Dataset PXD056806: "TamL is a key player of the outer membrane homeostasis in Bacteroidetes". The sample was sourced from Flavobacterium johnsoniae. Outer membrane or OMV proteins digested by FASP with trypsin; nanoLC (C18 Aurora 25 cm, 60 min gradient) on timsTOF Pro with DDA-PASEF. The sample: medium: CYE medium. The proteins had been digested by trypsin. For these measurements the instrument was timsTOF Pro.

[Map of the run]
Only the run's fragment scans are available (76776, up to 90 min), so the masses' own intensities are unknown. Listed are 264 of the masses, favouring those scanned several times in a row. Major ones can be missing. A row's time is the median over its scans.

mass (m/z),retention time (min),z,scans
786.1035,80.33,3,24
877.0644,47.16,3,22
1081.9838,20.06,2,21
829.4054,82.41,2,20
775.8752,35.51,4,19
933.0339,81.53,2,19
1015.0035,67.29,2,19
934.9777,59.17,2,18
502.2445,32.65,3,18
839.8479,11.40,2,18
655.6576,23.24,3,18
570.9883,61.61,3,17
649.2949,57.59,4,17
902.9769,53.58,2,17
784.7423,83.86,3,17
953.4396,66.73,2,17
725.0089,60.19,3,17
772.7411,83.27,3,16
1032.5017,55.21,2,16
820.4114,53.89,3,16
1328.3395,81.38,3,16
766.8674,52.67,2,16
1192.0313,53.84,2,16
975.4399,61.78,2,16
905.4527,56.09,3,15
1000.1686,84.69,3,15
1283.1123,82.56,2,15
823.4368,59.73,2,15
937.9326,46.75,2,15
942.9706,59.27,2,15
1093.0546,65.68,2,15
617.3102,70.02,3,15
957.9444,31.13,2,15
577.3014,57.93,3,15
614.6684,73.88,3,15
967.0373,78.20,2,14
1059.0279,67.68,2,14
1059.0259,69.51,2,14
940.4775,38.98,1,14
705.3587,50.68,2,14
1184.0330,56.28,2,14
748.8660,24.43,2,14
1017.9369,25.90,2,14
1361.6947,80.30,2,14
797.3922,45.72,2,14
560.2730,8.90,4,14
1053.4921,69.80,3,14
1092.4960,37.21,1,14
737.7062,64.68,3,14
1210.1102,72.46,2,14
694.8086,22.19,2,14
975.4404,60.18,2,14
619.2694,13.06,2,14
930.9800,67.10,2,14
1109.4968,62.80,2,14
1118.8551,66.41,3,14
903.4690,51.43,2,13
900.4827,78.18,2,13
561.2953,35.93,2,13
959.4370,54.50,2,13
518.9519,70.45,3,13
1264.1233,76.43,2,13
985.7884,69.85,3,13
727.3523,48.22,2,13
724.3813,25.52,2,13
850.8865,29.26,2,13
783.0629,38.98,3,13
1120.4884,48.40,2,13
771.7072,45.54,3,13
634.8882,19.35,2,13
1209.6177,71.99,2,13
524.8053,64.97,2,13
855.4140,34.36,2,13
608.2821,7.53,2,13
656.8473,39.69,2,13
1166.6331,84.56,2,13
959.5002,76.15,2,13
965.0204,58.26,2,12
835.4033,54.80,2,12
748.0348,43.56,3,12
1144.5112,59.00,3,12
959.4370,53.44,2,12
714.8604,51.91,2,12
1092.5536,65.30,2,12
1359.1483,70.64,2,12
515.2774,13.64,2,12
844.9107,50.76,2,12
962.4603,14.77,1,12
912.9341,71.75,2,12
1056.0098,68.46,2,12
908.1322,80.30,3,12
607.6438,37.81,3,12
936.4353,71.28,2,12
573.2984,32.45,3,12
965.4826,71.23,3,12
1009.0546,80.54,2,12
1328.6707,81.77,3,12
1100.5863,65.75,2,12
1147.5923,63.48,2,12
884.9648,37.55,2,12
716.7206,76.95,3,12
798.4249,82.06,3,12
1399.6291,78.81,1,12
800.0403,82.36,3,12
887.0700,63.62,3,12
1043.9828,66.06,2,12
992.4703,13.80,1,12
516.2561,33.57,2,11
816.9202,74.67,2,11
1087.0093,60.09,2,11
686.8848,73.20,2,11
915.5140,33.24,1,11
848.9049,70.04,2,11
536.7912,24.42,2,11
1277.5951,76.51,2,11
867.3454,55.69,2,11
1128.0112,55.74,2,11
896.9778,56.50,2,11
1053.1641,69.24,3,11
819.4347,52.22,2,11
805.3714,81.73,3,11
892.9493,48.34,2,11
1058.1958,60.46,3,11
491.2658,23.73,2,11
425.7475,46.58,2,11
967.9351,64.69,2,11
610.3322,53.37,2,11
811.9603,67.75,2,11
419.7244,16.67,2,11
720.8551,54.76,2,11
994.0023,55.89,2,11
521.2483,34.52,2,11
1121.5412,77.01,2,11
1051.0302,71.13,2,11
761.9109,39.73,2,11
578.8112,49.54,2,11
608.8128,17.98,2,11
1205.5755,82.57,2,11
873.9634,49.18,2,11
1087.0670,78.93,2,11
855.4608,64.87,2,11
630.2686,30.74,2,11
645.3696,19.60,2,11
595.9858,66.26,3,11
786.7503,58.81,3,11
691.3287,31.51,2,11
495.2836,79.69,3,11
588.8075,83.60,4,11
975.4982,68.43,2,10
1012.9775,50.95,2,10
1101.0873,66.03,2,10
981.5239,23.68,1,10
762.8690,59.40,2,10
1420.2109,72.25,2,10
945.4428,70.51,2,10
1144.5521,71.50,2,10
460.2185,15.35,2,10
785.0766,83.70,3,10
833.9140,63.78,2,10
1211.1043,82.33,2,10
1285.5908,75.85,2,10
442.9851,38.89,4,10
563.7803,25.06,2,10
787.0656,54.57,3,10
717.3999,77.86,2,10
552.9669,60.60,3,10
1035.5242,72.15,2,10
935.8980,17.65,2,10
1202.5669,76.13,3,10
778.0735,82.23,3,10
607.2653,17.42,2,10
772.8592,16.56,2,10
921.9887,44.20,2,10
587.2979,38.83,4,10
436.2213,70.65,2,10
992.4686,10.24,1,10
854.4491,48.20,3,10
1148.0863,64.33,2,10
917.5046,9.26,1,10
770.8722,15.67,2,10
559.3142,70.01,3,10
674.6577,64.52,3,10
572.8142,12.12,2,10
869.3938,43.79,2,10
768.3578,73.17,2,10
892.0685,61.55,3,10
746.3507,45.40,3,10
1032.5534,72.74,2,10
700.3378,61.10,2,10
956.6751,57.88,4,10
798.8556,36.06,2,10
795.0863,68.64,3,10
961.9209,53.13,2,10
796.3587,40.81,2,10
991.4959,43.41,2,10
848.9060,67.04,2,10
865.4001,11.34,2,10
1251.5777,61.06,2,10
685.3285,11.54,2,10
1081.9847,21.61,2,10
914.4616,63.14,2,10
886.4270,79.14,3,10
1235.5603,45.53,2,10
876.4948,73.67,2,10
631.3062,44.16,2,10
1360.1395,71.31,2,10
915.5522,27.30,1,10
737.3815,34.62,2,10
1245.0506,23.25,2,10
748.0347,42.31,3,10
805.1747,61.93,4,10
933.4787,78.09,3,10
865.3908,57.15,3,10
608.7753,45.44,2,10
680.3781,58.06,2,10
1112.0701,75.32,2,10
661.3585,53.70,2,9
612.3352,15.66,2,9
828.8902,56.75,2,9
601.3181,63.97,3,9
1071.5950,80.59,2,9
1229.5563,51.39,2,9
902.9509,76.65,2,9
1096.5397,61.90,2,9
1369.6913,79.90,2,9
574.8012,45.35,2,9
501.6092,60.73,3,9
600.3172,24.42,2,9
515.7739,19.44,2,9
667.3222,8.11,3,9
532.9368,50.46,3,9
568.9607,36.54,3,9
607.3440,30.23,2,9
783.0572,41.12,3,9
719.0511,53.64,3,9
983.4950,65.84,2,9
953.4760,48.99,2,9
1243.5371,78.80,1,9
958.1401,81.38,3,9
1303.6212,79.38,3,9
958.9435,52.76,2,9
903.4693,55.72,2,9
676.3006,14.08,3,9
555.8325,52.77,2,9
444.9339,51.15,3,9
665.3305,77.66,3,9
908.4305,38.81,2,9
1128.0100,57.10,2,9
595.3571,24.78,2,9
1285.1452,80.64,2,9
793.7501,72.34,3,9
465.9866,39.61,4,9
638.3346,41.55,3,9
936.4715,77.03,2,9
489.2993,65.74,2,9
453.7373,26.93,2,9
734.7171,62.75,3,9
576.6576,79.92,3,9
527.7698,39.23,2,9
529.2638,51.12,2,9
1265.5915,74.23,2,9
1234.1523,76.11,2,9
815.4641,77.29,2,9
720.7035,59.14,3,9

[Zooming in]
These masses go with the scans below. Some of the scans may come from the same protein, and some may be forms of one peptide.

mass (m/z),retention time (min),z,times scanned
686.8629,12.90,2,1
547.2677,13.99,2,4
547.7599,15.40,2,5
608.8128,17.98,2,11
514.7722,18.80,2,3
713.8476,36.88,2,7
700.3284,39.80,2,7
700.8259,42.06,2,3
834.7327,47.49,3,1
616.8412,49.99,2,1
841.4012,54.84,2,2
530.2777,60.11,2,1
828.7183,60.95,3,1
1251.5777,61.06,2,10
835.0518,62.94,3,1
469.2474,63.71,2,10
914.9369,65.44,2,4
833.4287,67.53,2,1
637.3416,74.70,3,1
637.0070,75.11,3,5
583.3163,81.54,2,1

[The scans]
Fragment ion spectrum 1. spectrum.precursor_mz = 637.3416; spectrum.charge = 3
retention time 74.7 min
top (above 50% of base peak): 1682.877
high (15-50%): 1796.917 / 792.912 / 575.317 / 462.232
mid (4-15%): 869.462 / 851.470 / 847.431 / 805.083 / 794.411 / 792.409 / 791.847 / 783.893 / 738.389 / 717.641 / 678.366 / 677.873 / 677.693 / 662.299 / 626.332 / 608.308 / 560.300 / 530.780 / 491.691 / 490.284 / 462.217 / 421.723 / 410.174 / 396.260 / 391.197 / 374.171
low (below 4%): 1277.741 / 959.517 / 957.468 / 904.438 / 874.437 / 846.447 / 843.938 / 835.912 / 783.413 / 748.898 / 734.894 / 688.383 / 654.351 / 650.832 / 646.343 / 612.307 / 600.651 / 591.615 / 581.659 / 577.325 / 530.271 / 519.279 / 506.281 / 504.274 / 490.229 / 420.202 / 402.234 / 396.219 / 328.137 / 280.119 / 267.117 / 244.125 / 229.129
Candidate: LNVN[+0.9840]NLFDKIYIAESR, high, 85% / LNVNN[+0.9840]LFDKIYIAESR, very low, 10%
Protein: SusC-like TonB-dependent receptor (Fjoh_0736, A5FLZ8)
Interpreted peaks (first sequence): 374.171 is y(3)-NH3, 391.197 is y(3), 462.232 is y(4), 490.229 is int. N[+0.9840]NLF, 490.284 is y(8)++, 575.317 is y(5), 677.873 is y(11)++, 734.894 is y(12)++, 783.413 is y(13)-H2O++, 783.893 is y(13)-NH3++, 792.409 is y(13)++, 851.470 is y(7), 1682.877 is y(14), 1796.917 is y(15)

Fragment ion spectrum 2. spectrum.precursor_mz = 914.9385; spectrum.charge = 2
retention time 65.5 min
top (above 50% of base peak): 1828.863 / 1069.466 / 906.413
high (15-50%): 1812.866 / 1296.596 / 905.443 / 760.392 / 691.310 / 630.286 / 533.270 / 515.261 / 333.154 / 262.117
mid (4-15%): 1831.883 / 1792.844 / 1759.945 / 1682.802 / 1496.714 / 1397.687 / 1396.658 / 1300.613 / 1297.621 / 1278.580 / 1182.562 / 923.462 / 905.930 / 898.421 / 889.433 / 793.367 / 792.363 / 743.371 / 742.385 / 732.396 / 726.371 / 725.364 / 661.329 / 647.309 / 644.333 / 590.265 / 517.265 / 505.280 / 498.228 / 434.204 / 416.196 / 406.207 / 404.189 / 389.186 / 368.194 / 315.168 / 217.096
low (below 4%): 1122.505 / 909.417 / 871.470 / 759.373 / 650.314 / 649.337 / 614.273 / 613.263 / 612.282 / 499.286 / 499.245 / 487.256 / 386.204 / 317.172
Candidate: FNATVNLYNTTWNDR, very high, 99%
Protein: SusC-like TonB-dependent receptor (Fjoh_0736, A5FLZ8)
Interpreted peaks: 262.117 is b(2), 315.168 is int. TVN, 333.154 is b(3), 386.204 is int. NATV, 404.189 is y(3), 406.207 is a(4), 416.196 is b(4)-H2O, 434.204 is b(4), 515.261 is b(5)-H2O, 533.270 is b(5), 590.265 is y(4), 630.286 is b(6)-NH3, 647.309 is b(6), 691.310 is y(5), 742.385 is b(7)-H2O, 743.371 is b(7)-NH3, 760.392 is b(7), 792.363 is y(6), 905.443 is b(8)-H2O, 905.930 is p-H2O++, 906.413 is y(7), 923.462 is b(8), 1069.466 is y(8), 1182.562 is y(9), 1278.580 is y(10)-H2O, 1296.596 is y(10), 1496.714 is y(12), 1828.863 is p

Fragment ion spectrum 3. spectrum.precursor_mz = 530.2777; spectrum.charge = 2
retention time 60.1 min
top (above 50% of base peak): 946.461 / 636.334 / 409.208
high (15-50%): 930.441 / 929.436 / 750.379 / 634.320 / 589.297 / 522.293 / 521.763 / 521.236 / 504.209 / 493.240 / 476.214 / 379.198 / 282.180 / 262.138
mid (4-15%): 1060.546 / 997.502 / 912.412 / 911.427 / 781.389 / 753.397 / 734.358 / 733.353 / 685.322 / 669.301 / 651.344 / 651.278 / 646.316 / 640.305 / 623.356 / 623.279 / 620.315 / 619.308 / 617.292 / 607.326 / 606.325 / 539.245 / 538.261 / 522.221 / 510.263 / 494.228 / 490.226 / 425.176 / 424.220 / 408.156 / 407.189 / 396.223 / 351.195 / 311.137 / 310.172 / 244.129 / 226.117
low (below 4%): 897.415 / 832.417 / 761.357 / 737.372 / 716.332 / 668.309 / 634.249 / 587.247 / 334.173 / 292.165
Candidate: LN[-17.0265]VNNLFDK, moderate, 70%
Protein: SusC-like TonB-dependent receptor (Fjoh_0736, A5FLZ8), if the peptide is right
Interpreted peaks: 244.129 is y(2)-H2O, 262.138 is y(2), 282.180 is a(3), 292.165 is b(3)-H2O, 310.172 is b(3), 311.137 is int. N[-17.0265]VN, 396.223 is a(4), 407.189 is b(4)-NH3, 409.208 is y(3), 424.220 is b(4), 425.176 is int. N[-17.0265]VNN, 490.226 is int. NLFD, 510.263 is a(5), 521.236 is b(5)-NH3, 521.763 is p-NH3++, 522.293 is y(4), 538.261 is b(5), 619.308 is y(5)-NH3, 634.320 is b(6)-NH3, 636.334 is y(5), 651.344 is b(6), 733.353 is y(6)-NH3, 750.379 is y(6), 781.389 is b(7)-NH3, 832.417 is y(7)-NH3, 929.436 is y(8)-NH3, 946.461 is y(8)

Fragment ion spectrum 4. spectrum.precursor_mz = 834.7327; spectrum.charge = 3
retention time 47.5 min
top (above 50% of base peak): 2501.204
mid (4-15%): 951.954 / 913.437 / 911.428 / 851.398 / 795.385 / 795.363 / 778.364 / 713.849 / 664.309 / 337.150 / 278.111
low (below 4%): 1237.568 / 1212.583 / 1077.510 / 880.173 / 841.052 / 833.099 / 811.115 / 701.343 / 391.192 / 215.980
Candidate: AGANYNINEKHN[+0.9840]VYVNAGFYSR, very low, 35% / AGANYN[+0.9840]INEKHNVYVNAGFYSR, very low, 5% / AGANYNIN[+0.9840]EKHNVYVNAGFYSR, very low, 5% / AGAN[+0.9840]YNINEKHNVYVNAGFYSR, very low, 5%
Protein: SusC-like TonB-dependent receptor (Fjoh_0736, A5FLZ8), if the peptide is right
Interpreted peaks (first sequence): 664.309 is b(12)++, 713.849 is b(13)++, 795.363 is b(14)++, 913.437 is y(8), 1212.583 is b(11)

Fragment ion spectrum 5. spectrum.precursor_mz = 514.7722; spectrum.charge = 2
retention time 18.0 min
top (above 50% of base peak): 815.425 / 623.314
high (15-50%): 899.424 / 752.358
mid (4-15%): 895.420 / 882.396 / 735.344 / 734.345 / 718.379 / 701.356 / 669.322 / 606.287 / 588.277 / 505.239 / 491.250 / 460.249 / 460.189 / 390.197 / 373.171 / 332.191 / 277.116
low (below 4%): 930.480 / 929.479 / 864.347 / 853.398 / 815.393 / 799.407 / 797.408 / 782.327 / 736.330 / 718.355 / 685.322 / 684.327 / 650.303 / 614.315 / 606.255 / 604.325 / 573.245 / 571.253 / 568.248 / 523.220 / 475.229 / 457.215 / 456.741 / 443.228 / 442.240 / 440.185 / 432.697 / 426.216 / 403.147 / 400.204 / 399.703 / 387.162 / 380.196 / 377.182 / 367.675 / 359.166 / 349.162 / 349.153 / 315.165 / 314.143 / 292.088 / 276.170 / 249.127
Candidate: VNPNLTNEK, very high, 99%
Protein: SusC-like TonB-dependent receptor (Fjoh_0736, A5FLZ8)
Interpreted peaks: 373.171 is y(3)-NH3, 390.197 is y(3), 399.703 is y(7)-NH3++, 443.228 is int. NLTN, 491.250 is y(4), 604.325 is y(5), 669.322 is int. PNLTNE, 701.356 is y(6)-NH3, 718.379 is y(6), 797.408 is y(7)-H2O, 815.425 is y(7), 929.479 is y(8), 930.480 is y(8) isotope

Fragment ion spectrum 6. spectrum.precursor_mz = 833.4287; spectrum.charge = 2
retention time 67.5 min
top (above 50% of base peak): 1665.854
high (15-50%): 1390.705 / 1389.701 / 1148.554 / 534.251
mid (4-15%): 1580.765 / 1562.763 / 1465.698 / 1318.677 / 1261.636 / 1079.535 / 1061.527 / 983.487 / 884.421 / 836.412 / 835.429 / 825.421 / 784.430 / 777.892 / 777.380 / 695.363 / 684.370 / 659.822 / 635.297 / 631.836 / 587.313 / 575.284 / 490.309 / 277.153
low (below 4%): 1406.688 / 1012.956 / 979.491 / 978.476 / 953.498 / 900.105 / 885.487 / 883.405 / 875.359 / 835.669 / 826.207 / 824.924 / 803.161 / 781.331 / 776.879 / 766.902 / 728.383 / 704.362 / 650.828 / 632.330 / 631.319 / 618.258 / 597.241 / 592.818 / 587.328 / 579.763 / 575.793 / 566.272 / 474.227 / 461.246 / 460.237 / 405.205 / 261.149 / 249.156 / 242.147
Candidate: LYAGLS[-18.0106]PVTFTSADNK, moderate, 70% / LYAGLSPVT[-18.0106]FTSADNK, very low, 15%
Protein: SusC-like TonB-dependent receptor (Fjoh_0736, A5FLZ8)
Interpreted peaks (first sequence): 242.147 is int. AGL, 249.156 is a(2), 277.153 is b(2), 405.205 is b(4), 534.251 is y(5), 566.272 is y(11)-NH3++, 587.313 is b(6), 631.319 is y(12)++, 635.297 is y(6), 650.828 is y(13)-H2O++, 684.370 is b(7), 695.363 is y(14)++, 776.879 is y(15)++, 824.924 is p-NH3++, 883.405 is y(8), 1061.527 is y(10)-H2O, 1079.535 is y(10), 1148.554 is y(11), 1261.636 is y(12), 1318.677 is y(13), 1389.701 is y(14), 1390.705 is y(14) isotope

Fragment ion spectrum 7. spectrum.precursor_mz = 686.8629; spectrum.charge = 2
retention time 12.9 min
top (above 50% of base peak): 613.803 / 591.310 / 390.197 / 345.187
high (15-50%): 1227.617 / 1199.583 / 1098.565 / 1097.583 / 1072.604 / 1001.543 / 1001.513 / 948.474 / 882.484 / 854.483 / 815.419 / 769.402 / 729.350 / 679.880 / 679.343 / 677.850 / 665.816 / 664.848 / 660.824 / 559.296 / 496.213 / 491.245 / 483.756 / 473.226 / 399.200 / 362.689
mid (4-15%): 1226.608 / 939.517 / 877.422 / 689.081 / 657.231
Relative to scan 5, this peptide measures about 344.18 Da heavier. Recurring here: that scan's y(3), y(4) and y(7).
Candidate: RSTVNPNLTNEK, very high, 99%
Protein: SusC-like TonB-dependent receptor (Fjoh_0736, A5FLZ8)
Interpreted peaks: 345.187 is b(3), 390.197 is y(3), 473.226 is y(4)-H2O, 483.756 is b(9)-NH3++, 491.245 is y(4), 613.803 is b(11)++, 677.850 is p-H2O++, 769.402 is b(7), 815.419 is y(7), 854.483 is a(8), 882.484 is b(8), 1097.583 is b(10), 1199.583 is y(11)-NH3, 1226.608 is b(11), 1227.617 is b(11) isotope

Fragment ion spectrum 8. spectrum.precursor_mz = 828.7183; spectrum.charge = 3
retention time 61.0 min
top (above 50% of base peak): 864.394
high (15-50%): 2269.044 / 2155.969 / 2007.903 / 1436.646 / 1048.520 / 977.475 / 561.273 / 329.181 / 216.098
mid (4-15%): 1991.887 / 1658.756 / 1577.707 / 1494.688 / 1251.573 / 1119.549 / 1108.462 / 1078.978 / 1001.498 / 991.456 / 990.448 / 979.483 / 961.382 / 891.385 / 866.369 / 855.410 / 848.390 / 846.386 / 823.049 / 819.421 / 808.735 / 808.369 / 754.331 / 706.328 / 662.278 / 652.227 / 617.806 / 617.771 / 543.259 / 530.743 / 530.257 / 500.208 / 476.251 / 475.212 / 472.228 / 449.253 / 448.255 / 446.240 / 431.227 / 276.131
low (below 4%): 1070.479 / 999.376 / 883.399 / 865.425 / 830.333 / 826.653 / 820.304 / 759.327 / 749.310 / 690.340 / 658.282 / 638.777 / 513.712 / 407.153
Candidate: TNIFADDNVSSSNAALGTYAS[-18.0106]NNR, moderate, 80%
Protein: SusC-like TonB-dependent receptor (Fjoh_0736, A5FLZ8), if the peptide is right
Interpreted peaks: 216.098 is b(2), 329.181 is b(3), 446.240 is int. NIFA, 448.255 is a(4), 472.228 is y(4), 476.251 is b(4), 530.257 is b(5)-NH3, 543.259 is y(5), 706.328 is y(6), 759.327 is b(7)-H2O, 823.049 is p-NH3+++, 846.386 is y(8)-H2O, 864.394 is y(8), 891.385 is b(8), 977.475 is y(9), 990.448 is b(9), 1048.520 is y(10), 1119.549 is y(11), 1436.646 is b(14), 1494.688 is y(15), 1991.887 is y(20)-NH3, 2155.969 is y(21), 2269.044 is y(22)

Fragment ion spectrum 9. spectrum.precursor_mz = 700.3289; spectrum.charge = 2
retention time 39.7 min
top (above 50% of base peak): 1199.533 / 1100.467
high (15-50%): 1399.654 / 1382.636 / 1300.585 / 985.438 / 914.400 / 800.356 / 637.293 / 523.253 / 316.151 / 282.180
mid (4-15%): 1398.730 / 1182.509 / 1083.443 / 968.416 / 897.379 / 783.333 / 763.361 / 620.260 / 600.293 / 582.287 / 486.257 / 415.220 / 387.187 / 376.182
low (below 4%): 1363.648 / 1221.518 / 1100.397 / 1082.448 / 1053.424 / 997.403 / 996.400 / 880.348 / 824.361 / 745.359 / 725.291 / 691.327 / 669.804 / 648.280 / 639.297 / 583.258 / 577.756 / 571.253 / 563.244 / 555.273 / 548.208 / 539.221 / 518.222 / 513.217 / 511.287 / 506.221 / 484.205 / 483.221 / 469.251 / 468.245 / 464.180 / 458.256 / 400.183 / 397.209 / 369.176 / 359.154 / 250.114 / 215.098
Candidate: VTVDANYNFNDK, very high, 99%
Protein: SusC-like TonB-dependent receptor (Fjoh_0736, A5FLZ8)
Interpreted peaks: 282.180 is b(3)-H2O, 316.151 is int. TVD, 359.154 is y(3)-NH3, 376.182 is y(3), 387.187 is int. TVDA, 397.209 is b(4)-H2O, 400.183 is int. VDAN, 415.220 is b(4), 464.180 is int. DANY, 468.245 is b(5)-H2O, 486.257 is b(5), 506.221 is y(4)-NH3, 523.253 is y(4), 539.221 is int. NYNF, 582.287 is b(6)-H2O, 600.293 is b(6), 620.260 is y(5)-NH3, 637.293 is y(5), 691.327 is p-H2O++, 745.359 is b(7)-H2O, 763.361 is b(7), 783.333 is y(6)-NH3, 800.356 is y(6), 897.379 is y(7)-NH3, 914.400 is y(7), 968.416 is y(8)-NH3, 985.438 is y(8), 1082.448 is y(9)-H2O, 1083.443 is y(9)-NH3, 1100.467 is y(9), 1182.509 is y(10)-NH3, 1199.533 is y(10), 1300.585 is y(11), 1399.654 is p

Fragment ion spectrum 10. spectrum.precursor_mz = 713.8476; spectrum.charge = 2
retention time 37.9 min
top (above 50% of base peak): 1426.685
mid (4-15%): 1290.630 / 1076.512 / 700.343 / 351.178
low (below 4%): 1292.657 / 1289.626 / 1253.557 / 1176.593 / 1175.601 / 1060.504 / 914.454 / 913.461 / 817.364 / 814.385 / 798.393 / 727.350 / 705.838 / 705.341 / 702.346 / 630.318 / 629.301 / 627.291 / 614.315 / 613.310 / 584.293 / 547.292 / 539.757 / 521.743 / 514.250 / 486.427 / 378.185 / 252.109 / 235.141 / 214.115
Candidate: HNVYVNAGFYSR, very high, 99%
Protein: SusC-like TonB-dependent receptor (Fjoh_0736, A5FLZ8)
Interpreted peaks: 252.109 is b(2), 351.178 is b(3), 514.250 is b(4), 613.310 is b(5), 629.301 is y(5), 700.343 is y(6), 705.341 is p-NH3++, 727.350 is b(6), 798.393 is b(7), 814.385 is y(7), 913.461 is y(8), 1076.512 is y(9), 1175.601 is y(10), 1289.626 is y(11), 1426.685 is p

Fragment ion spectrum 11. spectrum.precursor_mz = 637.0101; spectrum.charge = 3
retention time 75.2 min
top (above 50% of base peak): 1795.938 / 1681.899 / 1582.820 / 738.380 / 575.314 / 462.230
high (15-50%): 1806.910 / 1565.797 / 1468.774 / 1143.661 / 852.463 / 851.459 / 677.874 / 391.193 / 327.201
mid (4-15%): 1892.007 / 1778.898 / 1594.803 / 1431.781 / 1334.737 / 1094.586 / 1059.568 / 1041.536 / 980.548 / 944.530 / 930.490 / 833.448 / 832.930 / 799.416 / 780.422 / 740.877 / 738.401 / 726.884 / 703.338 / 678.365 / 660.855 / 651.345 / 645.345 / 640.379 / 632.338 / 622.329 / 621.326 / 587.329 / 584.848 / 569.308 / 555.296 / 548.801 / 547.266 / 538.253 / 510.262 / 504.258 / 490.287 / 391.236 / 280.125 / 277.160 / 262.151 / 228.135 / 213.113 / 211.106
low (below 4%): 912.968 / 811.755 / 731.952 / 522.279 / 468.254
Against scan 1, this peptide measures about 0.99 Da lighter. Shared peaks include that scan's y(3), y(4), y(5), y(7), y(8)++ and y(11)++. Shifted by that mass: that scan's y(14) to 1681.899, y(15) to 1795.938.
Candidate: LNVNNLFDKIYIAESR, very high, 99%
Protein: SusC-like TonB-dependent receptor (Fjoh_0736, A5FLZ8)
Interpreted peaks: 211.106 is b(2)-NH3, 228.135 is b(2), 262.151 is y(2), 327.201 is b(3), 391.193 is y(3), 462.230 is y(4), 490.287 is y(8)++, 538.253 is b(5)-NH3, 555.296 is b(5), 575.314 is y(5), 621.326 is y(10)++, 651.345 is b(6)-NH3, 677.874 is y(11)++, 738.380 is y(6), 832.930 is y(14)-NH3++, 833.448 is y(7)-H2O, 851.459 is y(7), 852.463 is y(7) isotope, 1041.536 is b(9)-NH3, 1094.586 is y(9), 1468.774 is y(12), 1565.797 is y(13)-NH3, 1582.820 is y(13), 1681.899 is y(14), 1778.898 is y(15)-NH3, 1795.938 is y(15)

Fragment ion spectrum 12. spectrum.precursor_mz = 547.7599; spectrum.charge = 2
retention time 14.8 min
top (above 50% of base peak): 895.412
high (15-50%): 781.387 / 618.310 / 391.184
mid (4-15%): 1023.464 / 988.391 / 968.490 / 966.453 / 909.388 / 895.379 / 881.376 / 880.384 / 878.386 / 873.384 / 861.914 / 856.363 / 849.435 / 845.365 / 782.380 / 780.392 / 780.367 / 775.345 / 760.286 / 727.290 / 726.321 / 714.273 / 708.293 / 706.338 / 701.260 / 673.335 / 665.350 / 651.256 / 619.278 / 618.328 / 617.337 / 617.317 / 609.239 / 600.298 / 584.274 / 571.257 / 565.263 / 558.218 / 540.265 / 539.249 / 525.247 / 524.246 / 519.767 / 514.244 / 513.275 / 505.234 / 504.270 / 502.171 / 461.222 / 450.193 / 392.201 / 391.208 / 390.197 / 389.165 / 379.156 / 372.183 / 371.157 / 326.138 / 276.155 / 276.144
Candidate: AGANYNIN[+0.9840]EK, high, 85% / AGANYN[+0.9840]INEK, very low, 10%
Protein: SusC-like TonB-dependent receptor (Fjoh_0736, A5FLZ8)
Interpreted peaks (first sequence): 276.155 is y(2), 391.184 is y(3), 504.270 is y(4), 539.249 is p-NH3++, 600.298 is y(5)-H2O, 618.310 is y(5), 781.387 is y(6), 878.386 is y(7)-NH3, 895.412 is y(7), 966.453 is y(8), 1023.464 is y(9)

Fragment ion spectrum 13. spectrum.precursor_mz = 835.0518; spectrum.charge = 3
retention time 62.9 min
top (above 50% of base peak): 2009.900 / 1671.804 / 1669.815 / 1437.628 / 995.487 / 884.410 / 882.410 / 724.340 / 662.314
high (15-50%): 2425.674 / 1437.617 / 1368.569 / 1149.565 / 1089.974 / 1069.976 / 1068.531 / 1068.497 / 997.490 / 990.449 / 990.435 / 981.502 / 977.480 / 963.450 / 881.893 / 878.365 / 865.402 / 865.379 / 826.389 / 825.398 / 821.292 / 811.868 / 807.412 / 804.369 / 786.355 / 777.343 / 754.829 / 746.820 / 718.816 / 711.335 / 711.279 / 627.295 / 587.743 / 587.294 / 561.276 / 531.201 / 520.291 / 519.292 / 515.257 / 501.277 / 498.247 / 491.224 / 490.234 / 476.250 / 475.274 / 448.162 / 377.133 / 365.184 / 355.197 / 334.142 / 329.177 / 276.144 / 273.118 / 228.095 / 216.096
Candidate: TNIFADDNVSSSN[+0.9840]AALGTYASNNR, moderate, 70% / TNIFADDNVSSSNAALGTYASNNR with an M+1 precursor, very low, 15%
Protein: SusC-like TonB-dependent receptor (Fjoh_0736, A5FLZ8)
Interpreted peaks (first sequence): 216.096 is b(2), 273.118 is int. ASN, 329.177 is b(3), 334.142 is int. FAD, 377.133 is int. SSSN[+0.9840], 476.250 is b(4), 490.234 is y(4), 498.247 is y(9)++, 561.276 is y(5), 662.314 is b(6), 724.340 is y(6), 777.343 is b(7), 825.398 is y(7), 865.379 is y(8)-NH3, 882.410 is y(8), 977.480 is y(9)-H2O, 990.449 is b(9), 995.487 is y(9), 1437.617 is b(14), 2009.900 is y(20)-H2O

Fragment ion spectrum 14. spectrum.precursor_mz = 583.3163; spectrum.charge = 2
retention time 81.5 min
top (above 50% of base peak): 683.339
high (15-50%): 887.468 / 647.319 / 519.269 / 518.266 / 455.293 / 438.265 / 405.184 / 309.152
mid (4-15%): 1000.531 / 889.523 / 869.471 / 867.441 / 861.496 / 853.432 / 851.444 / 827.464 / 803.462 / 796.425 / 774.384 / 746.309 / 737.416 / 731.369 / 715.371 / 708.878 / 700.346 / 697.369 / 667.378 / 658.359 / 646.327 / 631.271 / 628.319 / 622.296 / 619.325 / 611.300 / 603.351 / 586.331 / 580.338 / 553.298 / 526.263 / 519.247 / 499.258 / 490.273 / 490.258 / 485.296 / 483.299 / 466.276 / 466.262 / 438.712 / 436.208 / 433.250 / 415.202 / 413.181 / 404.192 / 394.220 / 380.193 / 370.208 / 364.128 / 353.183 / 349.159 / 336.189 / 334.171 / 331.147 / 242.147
Candidate: GALQLPSYGLF, very high, 99%
Protein: SusC-like TonB-dependent receptor (Fjoh_0736, A5FLZ8)
Interpreted peaks: 242.147 is b(3), 336.189 is y(3), 353.183 is b(4)-NH3, 370.208 is b(4), 466.262 is b(5)-NH3, 483.299 is b(5), 499.258 is y(4), 580.338 is b(6), 667.378 is b(7), 683.339 is y(6), 796.425 is y(7), 887.468 is b(9), 1000.531 is b(10)

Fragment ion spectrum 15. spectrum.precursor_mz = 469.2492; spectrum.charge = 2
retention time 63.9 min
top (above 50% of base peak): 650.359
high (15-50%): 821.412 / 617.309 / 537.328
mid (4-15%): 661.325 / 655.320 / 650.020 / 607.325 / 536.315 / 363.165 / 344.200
Candidate: TWNFTLR, high, 90%
Protein: SusC-like TonB-dependent receptor (Fjoh_0736, A5FLZ8)
Interpreted peaks: 363.165 is int. NFT, 536.315 is y(4), 650.359 is y(5)

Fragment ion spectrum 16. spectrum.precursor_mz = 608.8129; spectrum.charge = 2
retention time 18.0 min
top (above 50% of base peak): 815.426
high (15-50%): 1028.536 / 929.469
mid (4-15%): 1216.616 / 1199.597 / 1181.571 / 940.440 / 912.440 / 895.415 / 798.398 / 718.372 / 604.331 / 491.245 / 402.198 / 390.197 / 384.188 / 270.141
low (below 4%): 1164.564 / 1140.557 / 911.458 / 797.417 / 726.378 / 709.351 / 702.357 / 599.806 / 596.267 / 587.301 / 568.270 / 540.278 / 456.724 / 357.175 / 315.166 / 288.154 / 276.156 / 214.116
Against scan 7, this peptide measures about 156.10 Da lighter. The peaks in common include that scan's y(3), y(4) and y(7). Shifted by that mass: that scan's b(8) to 726.378 (b(7) here).
Candidate: STVNPNLTNEK, very high, 99%
Protein: SusC-like TonB-dependent receptor (Fjoh_0736, A5FLZ8)
Interpreted peaks: 270.141 is b(3)-H2O, 276.156 is y(2), 288.154 is b(3), 315.166 is int. TVN, 384.188 is b(4)-H2O, 390.197 is y(3), 402.198 is b(4), 456.724 is y(8)-NH3++, 491.245 is y(4), 540.278 is int. PNLTN, 587.301 is y(5)-NH3, 596.267 is b(6)-NH3, 599.806 is p-H2O++, 604.331 is y(5), 709.351 is b(7)-NH3, 718.372 is y(6), 726.378 is b(7), 797.417 is y(7)-H2O, 798.398 is y(7)-NH3, 815.426 is y(7), 911.458 is y(8)-H2O, 912.440 is y(8)-NH3, 929.469 is y(8), 1028.536 is y(9), 1216.616 is p

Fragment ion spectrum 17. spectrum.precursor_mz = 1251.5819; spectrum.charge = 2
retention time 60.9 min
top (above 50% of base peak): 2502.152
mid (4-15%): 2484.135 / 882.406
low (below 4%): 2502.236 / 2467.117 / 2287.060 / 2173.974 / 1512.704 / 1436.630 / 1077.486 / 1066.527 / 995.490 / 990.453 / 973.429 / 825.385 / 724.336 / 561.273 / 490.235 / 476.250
Candidate: TNIFADDNVSSSNAALGTYASNNR, very high, 99%
Protein: SusC-like TonB-dependent receptor (Fjoh_0736, A5FLZ8)
Interpreted peaks: 476.250 is b(4), 490.235 is y(4), 561.273 is y(5), 724.336 is y(6), 825.385 is y(7), 882.406 is y(8), 973.429 is b(9)-NH3, 990.453 is b(9), 995.490 is y(9), 1066.527 is y(10), 1077.486 is b(10), 1436.630 is b(14), 1512.704 is y(15), 2173.974 is y(21), 2287.060 is y(22), 2502.152 is p

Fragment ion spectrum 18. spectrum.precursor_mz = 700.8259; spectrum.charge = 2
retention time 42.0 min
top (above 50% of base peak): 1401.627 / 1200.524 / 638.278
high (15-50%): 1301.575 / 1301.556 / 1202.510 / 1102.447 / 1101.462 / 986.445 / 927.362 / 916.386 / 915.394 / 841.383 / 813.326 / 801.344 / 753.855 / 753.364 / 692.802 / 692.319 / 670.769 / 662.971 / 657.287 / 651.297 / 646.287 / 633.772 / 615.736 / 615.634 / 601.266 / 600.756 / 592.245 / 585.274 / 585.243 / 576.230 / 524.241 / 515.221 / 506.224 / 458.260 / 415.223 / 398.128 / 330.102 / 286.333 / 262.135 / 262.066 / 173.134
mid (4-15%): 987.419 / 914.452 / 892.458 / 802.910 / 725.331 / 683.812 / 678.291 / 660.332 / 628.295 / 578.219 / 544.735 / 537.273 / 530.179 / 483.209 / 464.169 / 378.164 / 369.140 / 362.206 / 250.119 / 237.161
Compared with scan 9, the neutral mass is about 0.99 Da heavier. Recurring here: scan 9's b(4). Moved by the same mass: that scan's y(4) to 524.241, y(5) to 638.278, y(6) to 801.344, y(7) to 915.394, y(8) to 986.445.
Candidate: VTVDANYNFN[+0.9840]DK, moderate, 80% / VTVDANYN[+0.9840]FNDK, very low, 5%
Protein: SusC-like TonB-dependent receptor (Fjoh_0736, A5FLZ8)
Interpreted peaks (first sequence): 262.135 is y(2), 415.223 is b(4), 506.224 is y(4)-H2O, 524.241 is y(4), 592.245 is y(10)-NH3++, 600.756 is y(10)++, 638.278 is y(5), 651.297 is y(11)++, 692.319 is p-NH3++, 801.344 is y(6), 915.394 is y(7), 986.445 is y(8), 1101.462 is y(9), 1200.524 is y(10), 1301.556 is y(11)

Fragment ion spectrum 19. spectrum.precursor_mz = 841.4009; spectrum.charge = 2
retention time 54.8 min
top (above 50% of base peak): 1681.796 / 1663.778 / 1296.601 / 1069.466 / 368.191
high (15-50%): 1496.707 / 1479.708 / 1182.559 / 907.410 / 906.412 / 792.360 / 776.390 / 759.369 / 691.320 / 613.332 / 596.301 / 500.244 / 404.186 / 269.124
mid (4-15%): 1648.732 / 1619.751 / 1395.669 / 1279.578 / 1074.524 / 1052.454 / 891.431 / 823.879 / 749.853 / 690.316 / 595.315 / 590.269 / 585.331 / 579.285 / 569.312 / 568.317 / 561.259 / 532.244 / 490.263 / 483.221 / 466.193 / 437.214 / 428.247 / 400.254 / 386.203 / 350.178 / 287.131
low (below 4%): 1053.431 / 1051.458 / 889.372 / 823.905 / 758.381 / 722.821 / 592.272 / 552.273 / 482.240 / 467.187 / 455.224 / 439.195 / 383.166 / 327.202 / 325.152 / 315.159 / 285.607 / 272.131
Compared with scan 2, the neutral mass is about 147.08 Da lighter. The peaks in common include scan 2's y(4), y(5), y(6), y(7), y(8), y(9), y(10) and y(12). Moved by the same mass: scan 2's b(4) to 287.131 (b(3) here), b(5) to 386.203 (b(4) here), b(6) to 500.244 (b(5) here), b(8) to 776.390 (b(7) here).
Candidate: NATVNLYNTTWNDR, very high, 99%
Protein: SusC-like TonB-dependent receptor (Fjoh_0736, A5FLZ8)
Interpreted peaks: 269.124 is b(3)-H2O, 272.131 is y(2)-H2O, 287.131 is b(3), 327.202 is int. VNL, 368.191 is b(4)-H2O, 386.203 is b(4), 404.186 is y(3), 428.247 is int. TVNL, 482.240 is b(5)-H2O, 483.221 is b(5)-NH3, 490.263 is int. VNLY, 500.244 is b(5), 585.331 is a(6), 590.269 is y(4), 595.315 is b(6)-H2O, 596.301 is b(6)-NH3, 613.332 is b(6), 691.320 is y(5), 758.381 is b(7)-H2O, 759.369 is b(7)-NH3, 776.390 is b(7), 792.360 is y(6), 889.372 is y(7)-NH3, 906.412 is y(7), 1051.458 is y(8)-H2O, 1052.454 is y(8)-NH3, 1069.466 is y(8), 1074.524 is b(10)-H2O, 1182.559 is y(9), 1279.578 is y(10)-NH3, 1296.601 is y(10), 1395.669 is y(11), 1479.708 is y(12)-NH3, 1496.707 is y(12), 1681.796 is p

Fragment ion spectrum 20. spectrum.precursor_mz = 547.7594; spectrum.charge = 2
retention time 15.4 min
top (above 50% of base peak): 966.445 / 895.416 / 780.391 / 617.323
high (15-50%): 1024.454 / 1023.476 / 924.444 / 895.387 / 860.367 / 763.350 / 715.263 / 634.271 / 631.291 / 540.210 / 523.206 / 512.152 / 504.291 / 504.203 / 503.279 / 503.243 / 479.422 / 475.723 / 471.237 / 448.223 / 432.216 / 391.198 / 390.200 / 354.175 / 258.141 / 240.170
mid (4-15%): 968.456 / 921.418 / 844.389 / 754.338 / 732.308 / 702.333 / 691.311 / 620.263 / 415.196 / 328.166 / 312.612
The same precursor as scan 12. A modification may sit on another residue here, which would move the fragments between the two sites. Shared peaks include scan 12's y(7), y(8) and y(9).
Candidate: AGAN[+0.9840]YNINEK, very high, 99%
Protein: SusC-like TonB-dependent receptor (Fjoh_0736, A5FLZ8)
Interpreted peaks: 258.141 is y(2)-H2O, 390.200 is y(3), 391.198 is int. YNI, 503.243 is y(9)-H2O++, 503.279 is y(4), 617.323 is y(5), 763.350 is y(6)-NH3, 780.391 is y(6), 895.416 is y(7), 966.445 is y(8), 1023.476 is y(9)

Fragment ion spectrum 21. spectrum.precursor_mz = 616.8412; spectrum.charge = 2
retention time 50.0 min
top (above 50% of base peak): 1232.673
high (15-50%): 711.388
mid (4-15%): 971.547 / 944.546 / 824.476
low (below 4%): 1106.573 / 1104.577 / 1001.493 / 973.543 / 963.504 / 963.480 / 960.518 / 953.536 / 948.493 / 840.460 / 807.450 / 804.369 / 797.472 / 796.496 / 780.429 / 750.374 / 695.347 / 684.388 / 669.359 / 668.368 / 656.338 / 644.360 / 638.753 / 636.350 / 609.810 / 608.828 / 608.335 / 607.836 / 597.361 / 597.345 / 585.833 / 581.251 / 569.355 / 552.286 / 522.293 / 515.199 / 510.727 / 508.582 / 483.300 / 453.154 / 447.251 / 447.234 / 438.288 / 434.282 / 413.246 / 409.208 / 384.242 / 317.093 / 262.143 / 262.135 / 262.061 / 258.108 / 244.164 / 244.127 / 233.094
Candidate: RLNVNNLFDK, very high, 99%
Protein: SusC-like TonB-dependent receptor (Fjoh_0736, A5FLZ8)
Interpreted peaks: 244.127 is y(2)-H2O, 262.143 is y(2), 384.242 is b(3), 409.208 is y(3), 483.300 is b(4), 522.293 is y(4), 569.355 is a(5), 597.345 is b(5), 607.836 is p-H2O++, 608.335 is p-NH3++, 711.388 is b(6), 750.374 is y(6), 807.450 is b(7)-NH3, 824.476 is b(7), 953.536 is b(8)-H2O, 963.480 is y(8), 971.547 is b(8), 1232.673 is p

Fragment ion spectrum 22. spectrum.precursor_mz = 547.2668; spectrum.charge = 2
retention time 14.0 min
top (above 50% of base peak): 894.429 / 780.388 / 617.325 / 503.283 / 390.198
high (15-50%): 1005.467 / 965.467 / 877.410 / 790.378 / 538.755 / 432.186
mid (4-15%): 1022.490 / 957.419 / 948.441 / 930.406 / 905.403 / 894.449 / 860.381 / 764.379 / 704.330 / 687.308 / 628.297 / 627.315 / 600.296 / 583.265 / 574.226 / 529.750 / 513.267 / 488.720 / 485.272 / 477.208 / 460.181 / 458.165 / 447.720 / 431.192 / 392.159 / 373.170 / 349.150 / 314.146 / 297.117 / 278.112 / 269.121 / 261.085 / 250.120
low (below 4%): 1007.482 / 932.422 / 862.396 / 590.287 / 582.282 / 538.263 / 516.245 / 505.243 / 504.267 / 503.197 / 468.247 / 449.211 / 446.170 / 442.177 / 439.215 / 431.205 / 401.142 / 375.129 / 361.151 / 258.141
Compared with scan 20, the neutral mass is about 0.99 Da lighter. The peaks in common include that scan's y(3), y(4), y(5) and y(6). Shifted by that mass: that scan's y(7) to 894.429, y(8) to 965.467, y(9) to 1022.490.
Candidate: AGANYNINEK, very high, 99%
Protein: SusC-like TonB-dependent receptor (Fjoh_0736, A5FLZ8)
Interpreted peaks: 250.120 is int. NY-CO, 278.112 is int. NY, 297.117 is b(4)-NH3, 314.146 is b(4), 349.150 is int. ANY, 373.170 is y(3)-NH3, 390.198 is y(3), 392.159 is int. NYN, 447.720 is y(7)++, 449.211 is a(5), 460.181 is b(5)-NH3, 477.208 is b(5), 485.272 is y(4)-H2O, 503.283 is y(4), 505.243 is int. NYNI, 538.263 is p-H2O++, 538.755 is p-NH3++, 574.226 is b(6)-NH3, 600.296 is y(5)-NH3, 617.325 is y(5), 687.308 is b(7)-NH3, 704.330 is b(7), 780.388 is y(6), 877.410 is y(7)-NH3, 894.429 is y(7), 948.441 is y(8)-NH3, 965.467 is y(8), 1005.467 is y(9)-NH3, 1022.490 is y(9)

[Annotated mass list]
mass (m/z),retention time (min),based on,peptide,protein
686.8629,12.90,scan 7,RSTVNPNLTNEK,SusC-like TonB-dependent receptor (A5FLZ8)
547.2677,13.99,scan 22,AGANYNINEK,SusC-like TonB-dependent receptor (A5FLZ8)
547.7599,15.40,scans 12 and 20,AGAN[+0.9840]YNINEK,SusC-like TonB-dependent receptor (A5FLZ8)
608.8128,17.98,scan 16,STVNPNLTNEK,SusC-like TonB-dependent receptor (A5FLZ8)
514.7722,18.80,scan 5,VNPNLTNEK,SusC-like TonB-dependent receptor (A5FLZ8)
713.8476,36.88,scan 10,HNVYVNAGFYSR,SusC-like TonB-dependent receptor (A5FLZ8)
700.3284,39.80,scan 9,VTVDANYNFNDK,SusC-like TonB-dependent receptor (A5FLZ8)
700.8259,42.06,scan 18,VTVDANYNFN[+0.9840]DK (site uncertain),SusC-like TonB-dependent receptor (A5FLZ8)
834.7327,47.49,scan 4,AGANYNINEKHN[+0.9840]VYVNAGFYSR (only a guess),"SusC-like TonB-dependent receptor (A5FLZ8), if the peptide is right"
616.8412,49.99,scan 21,RLNVNNLFDK,SusC-like TonB-dependent receptor (A5FLZ8)
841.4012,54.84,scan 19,NATVNLYNTTWNDR,SusC-like TonB-dependent receptor (A5FLZ8)
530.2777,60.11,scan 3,LN[-17.0265]VNNLFDK (uncertain),"SusC-like TonB-dependent receptor (A5FLZ8), if the peptide is right"
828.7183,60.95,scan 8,TNIFADDNVSSSNAALGTYAS[-18.0106]NNR (uncertain),"SusC-like TonB-dependent receptor (A5FLZ8), if the peptide is right"
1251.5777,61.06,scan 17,TNIFADDNVSSSNAALGTYASNNR,SusC-like TonB-dependent receptor (A5FLZ8)
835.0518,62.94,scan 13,TNIFADDNVSSSN[+0.9840]AALGTYASNNR (uncertain),SusC-like TonB-dependent receptor (A5FLZ8)
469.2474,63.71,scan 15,TWNFTLR,SusC-like TonB-dependent receptor (A5FLZ8)
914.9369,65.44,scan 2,FNATVNLYNTTWNDR,SusC-like TonB-dependent receptor (A5FLZ8)
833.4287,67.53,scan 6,LYAGLS[-18.0106]PVTFTSADNK (site uncertain),SusC-like TonB-dependent receptor (A5FLZ8)
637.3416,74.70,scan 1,LNVN[+0.9840]NLFDKIYIAESR (site uncertain),SusC-like TonB-dependent receptor (A5FLZ8)
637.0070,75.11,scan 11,LNVNNLFDKIYIAESR,SusC-like TonB-dependent receptor (A5FLZ8)
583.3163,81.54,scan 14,GALQLPSYGLF,SusC-like TonB-dependent receptor (A5FLZ8)

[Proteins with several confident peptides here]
- Scans 1, 2, 5, 6, 7, 9, 10, 11, 12, 13, 14, 15, 16, 17, 18, 19, 20, 21 and 22: 14 peptides of SusC-like TonB-dependent receptor (Fjoh_0736, A5FLZ8). These scans cover residues 634-655, 667-678, 693-707, 816-854, 875-915 and 933-939 of its 942 residues. Scans 3, 4 and 8 may belong here too.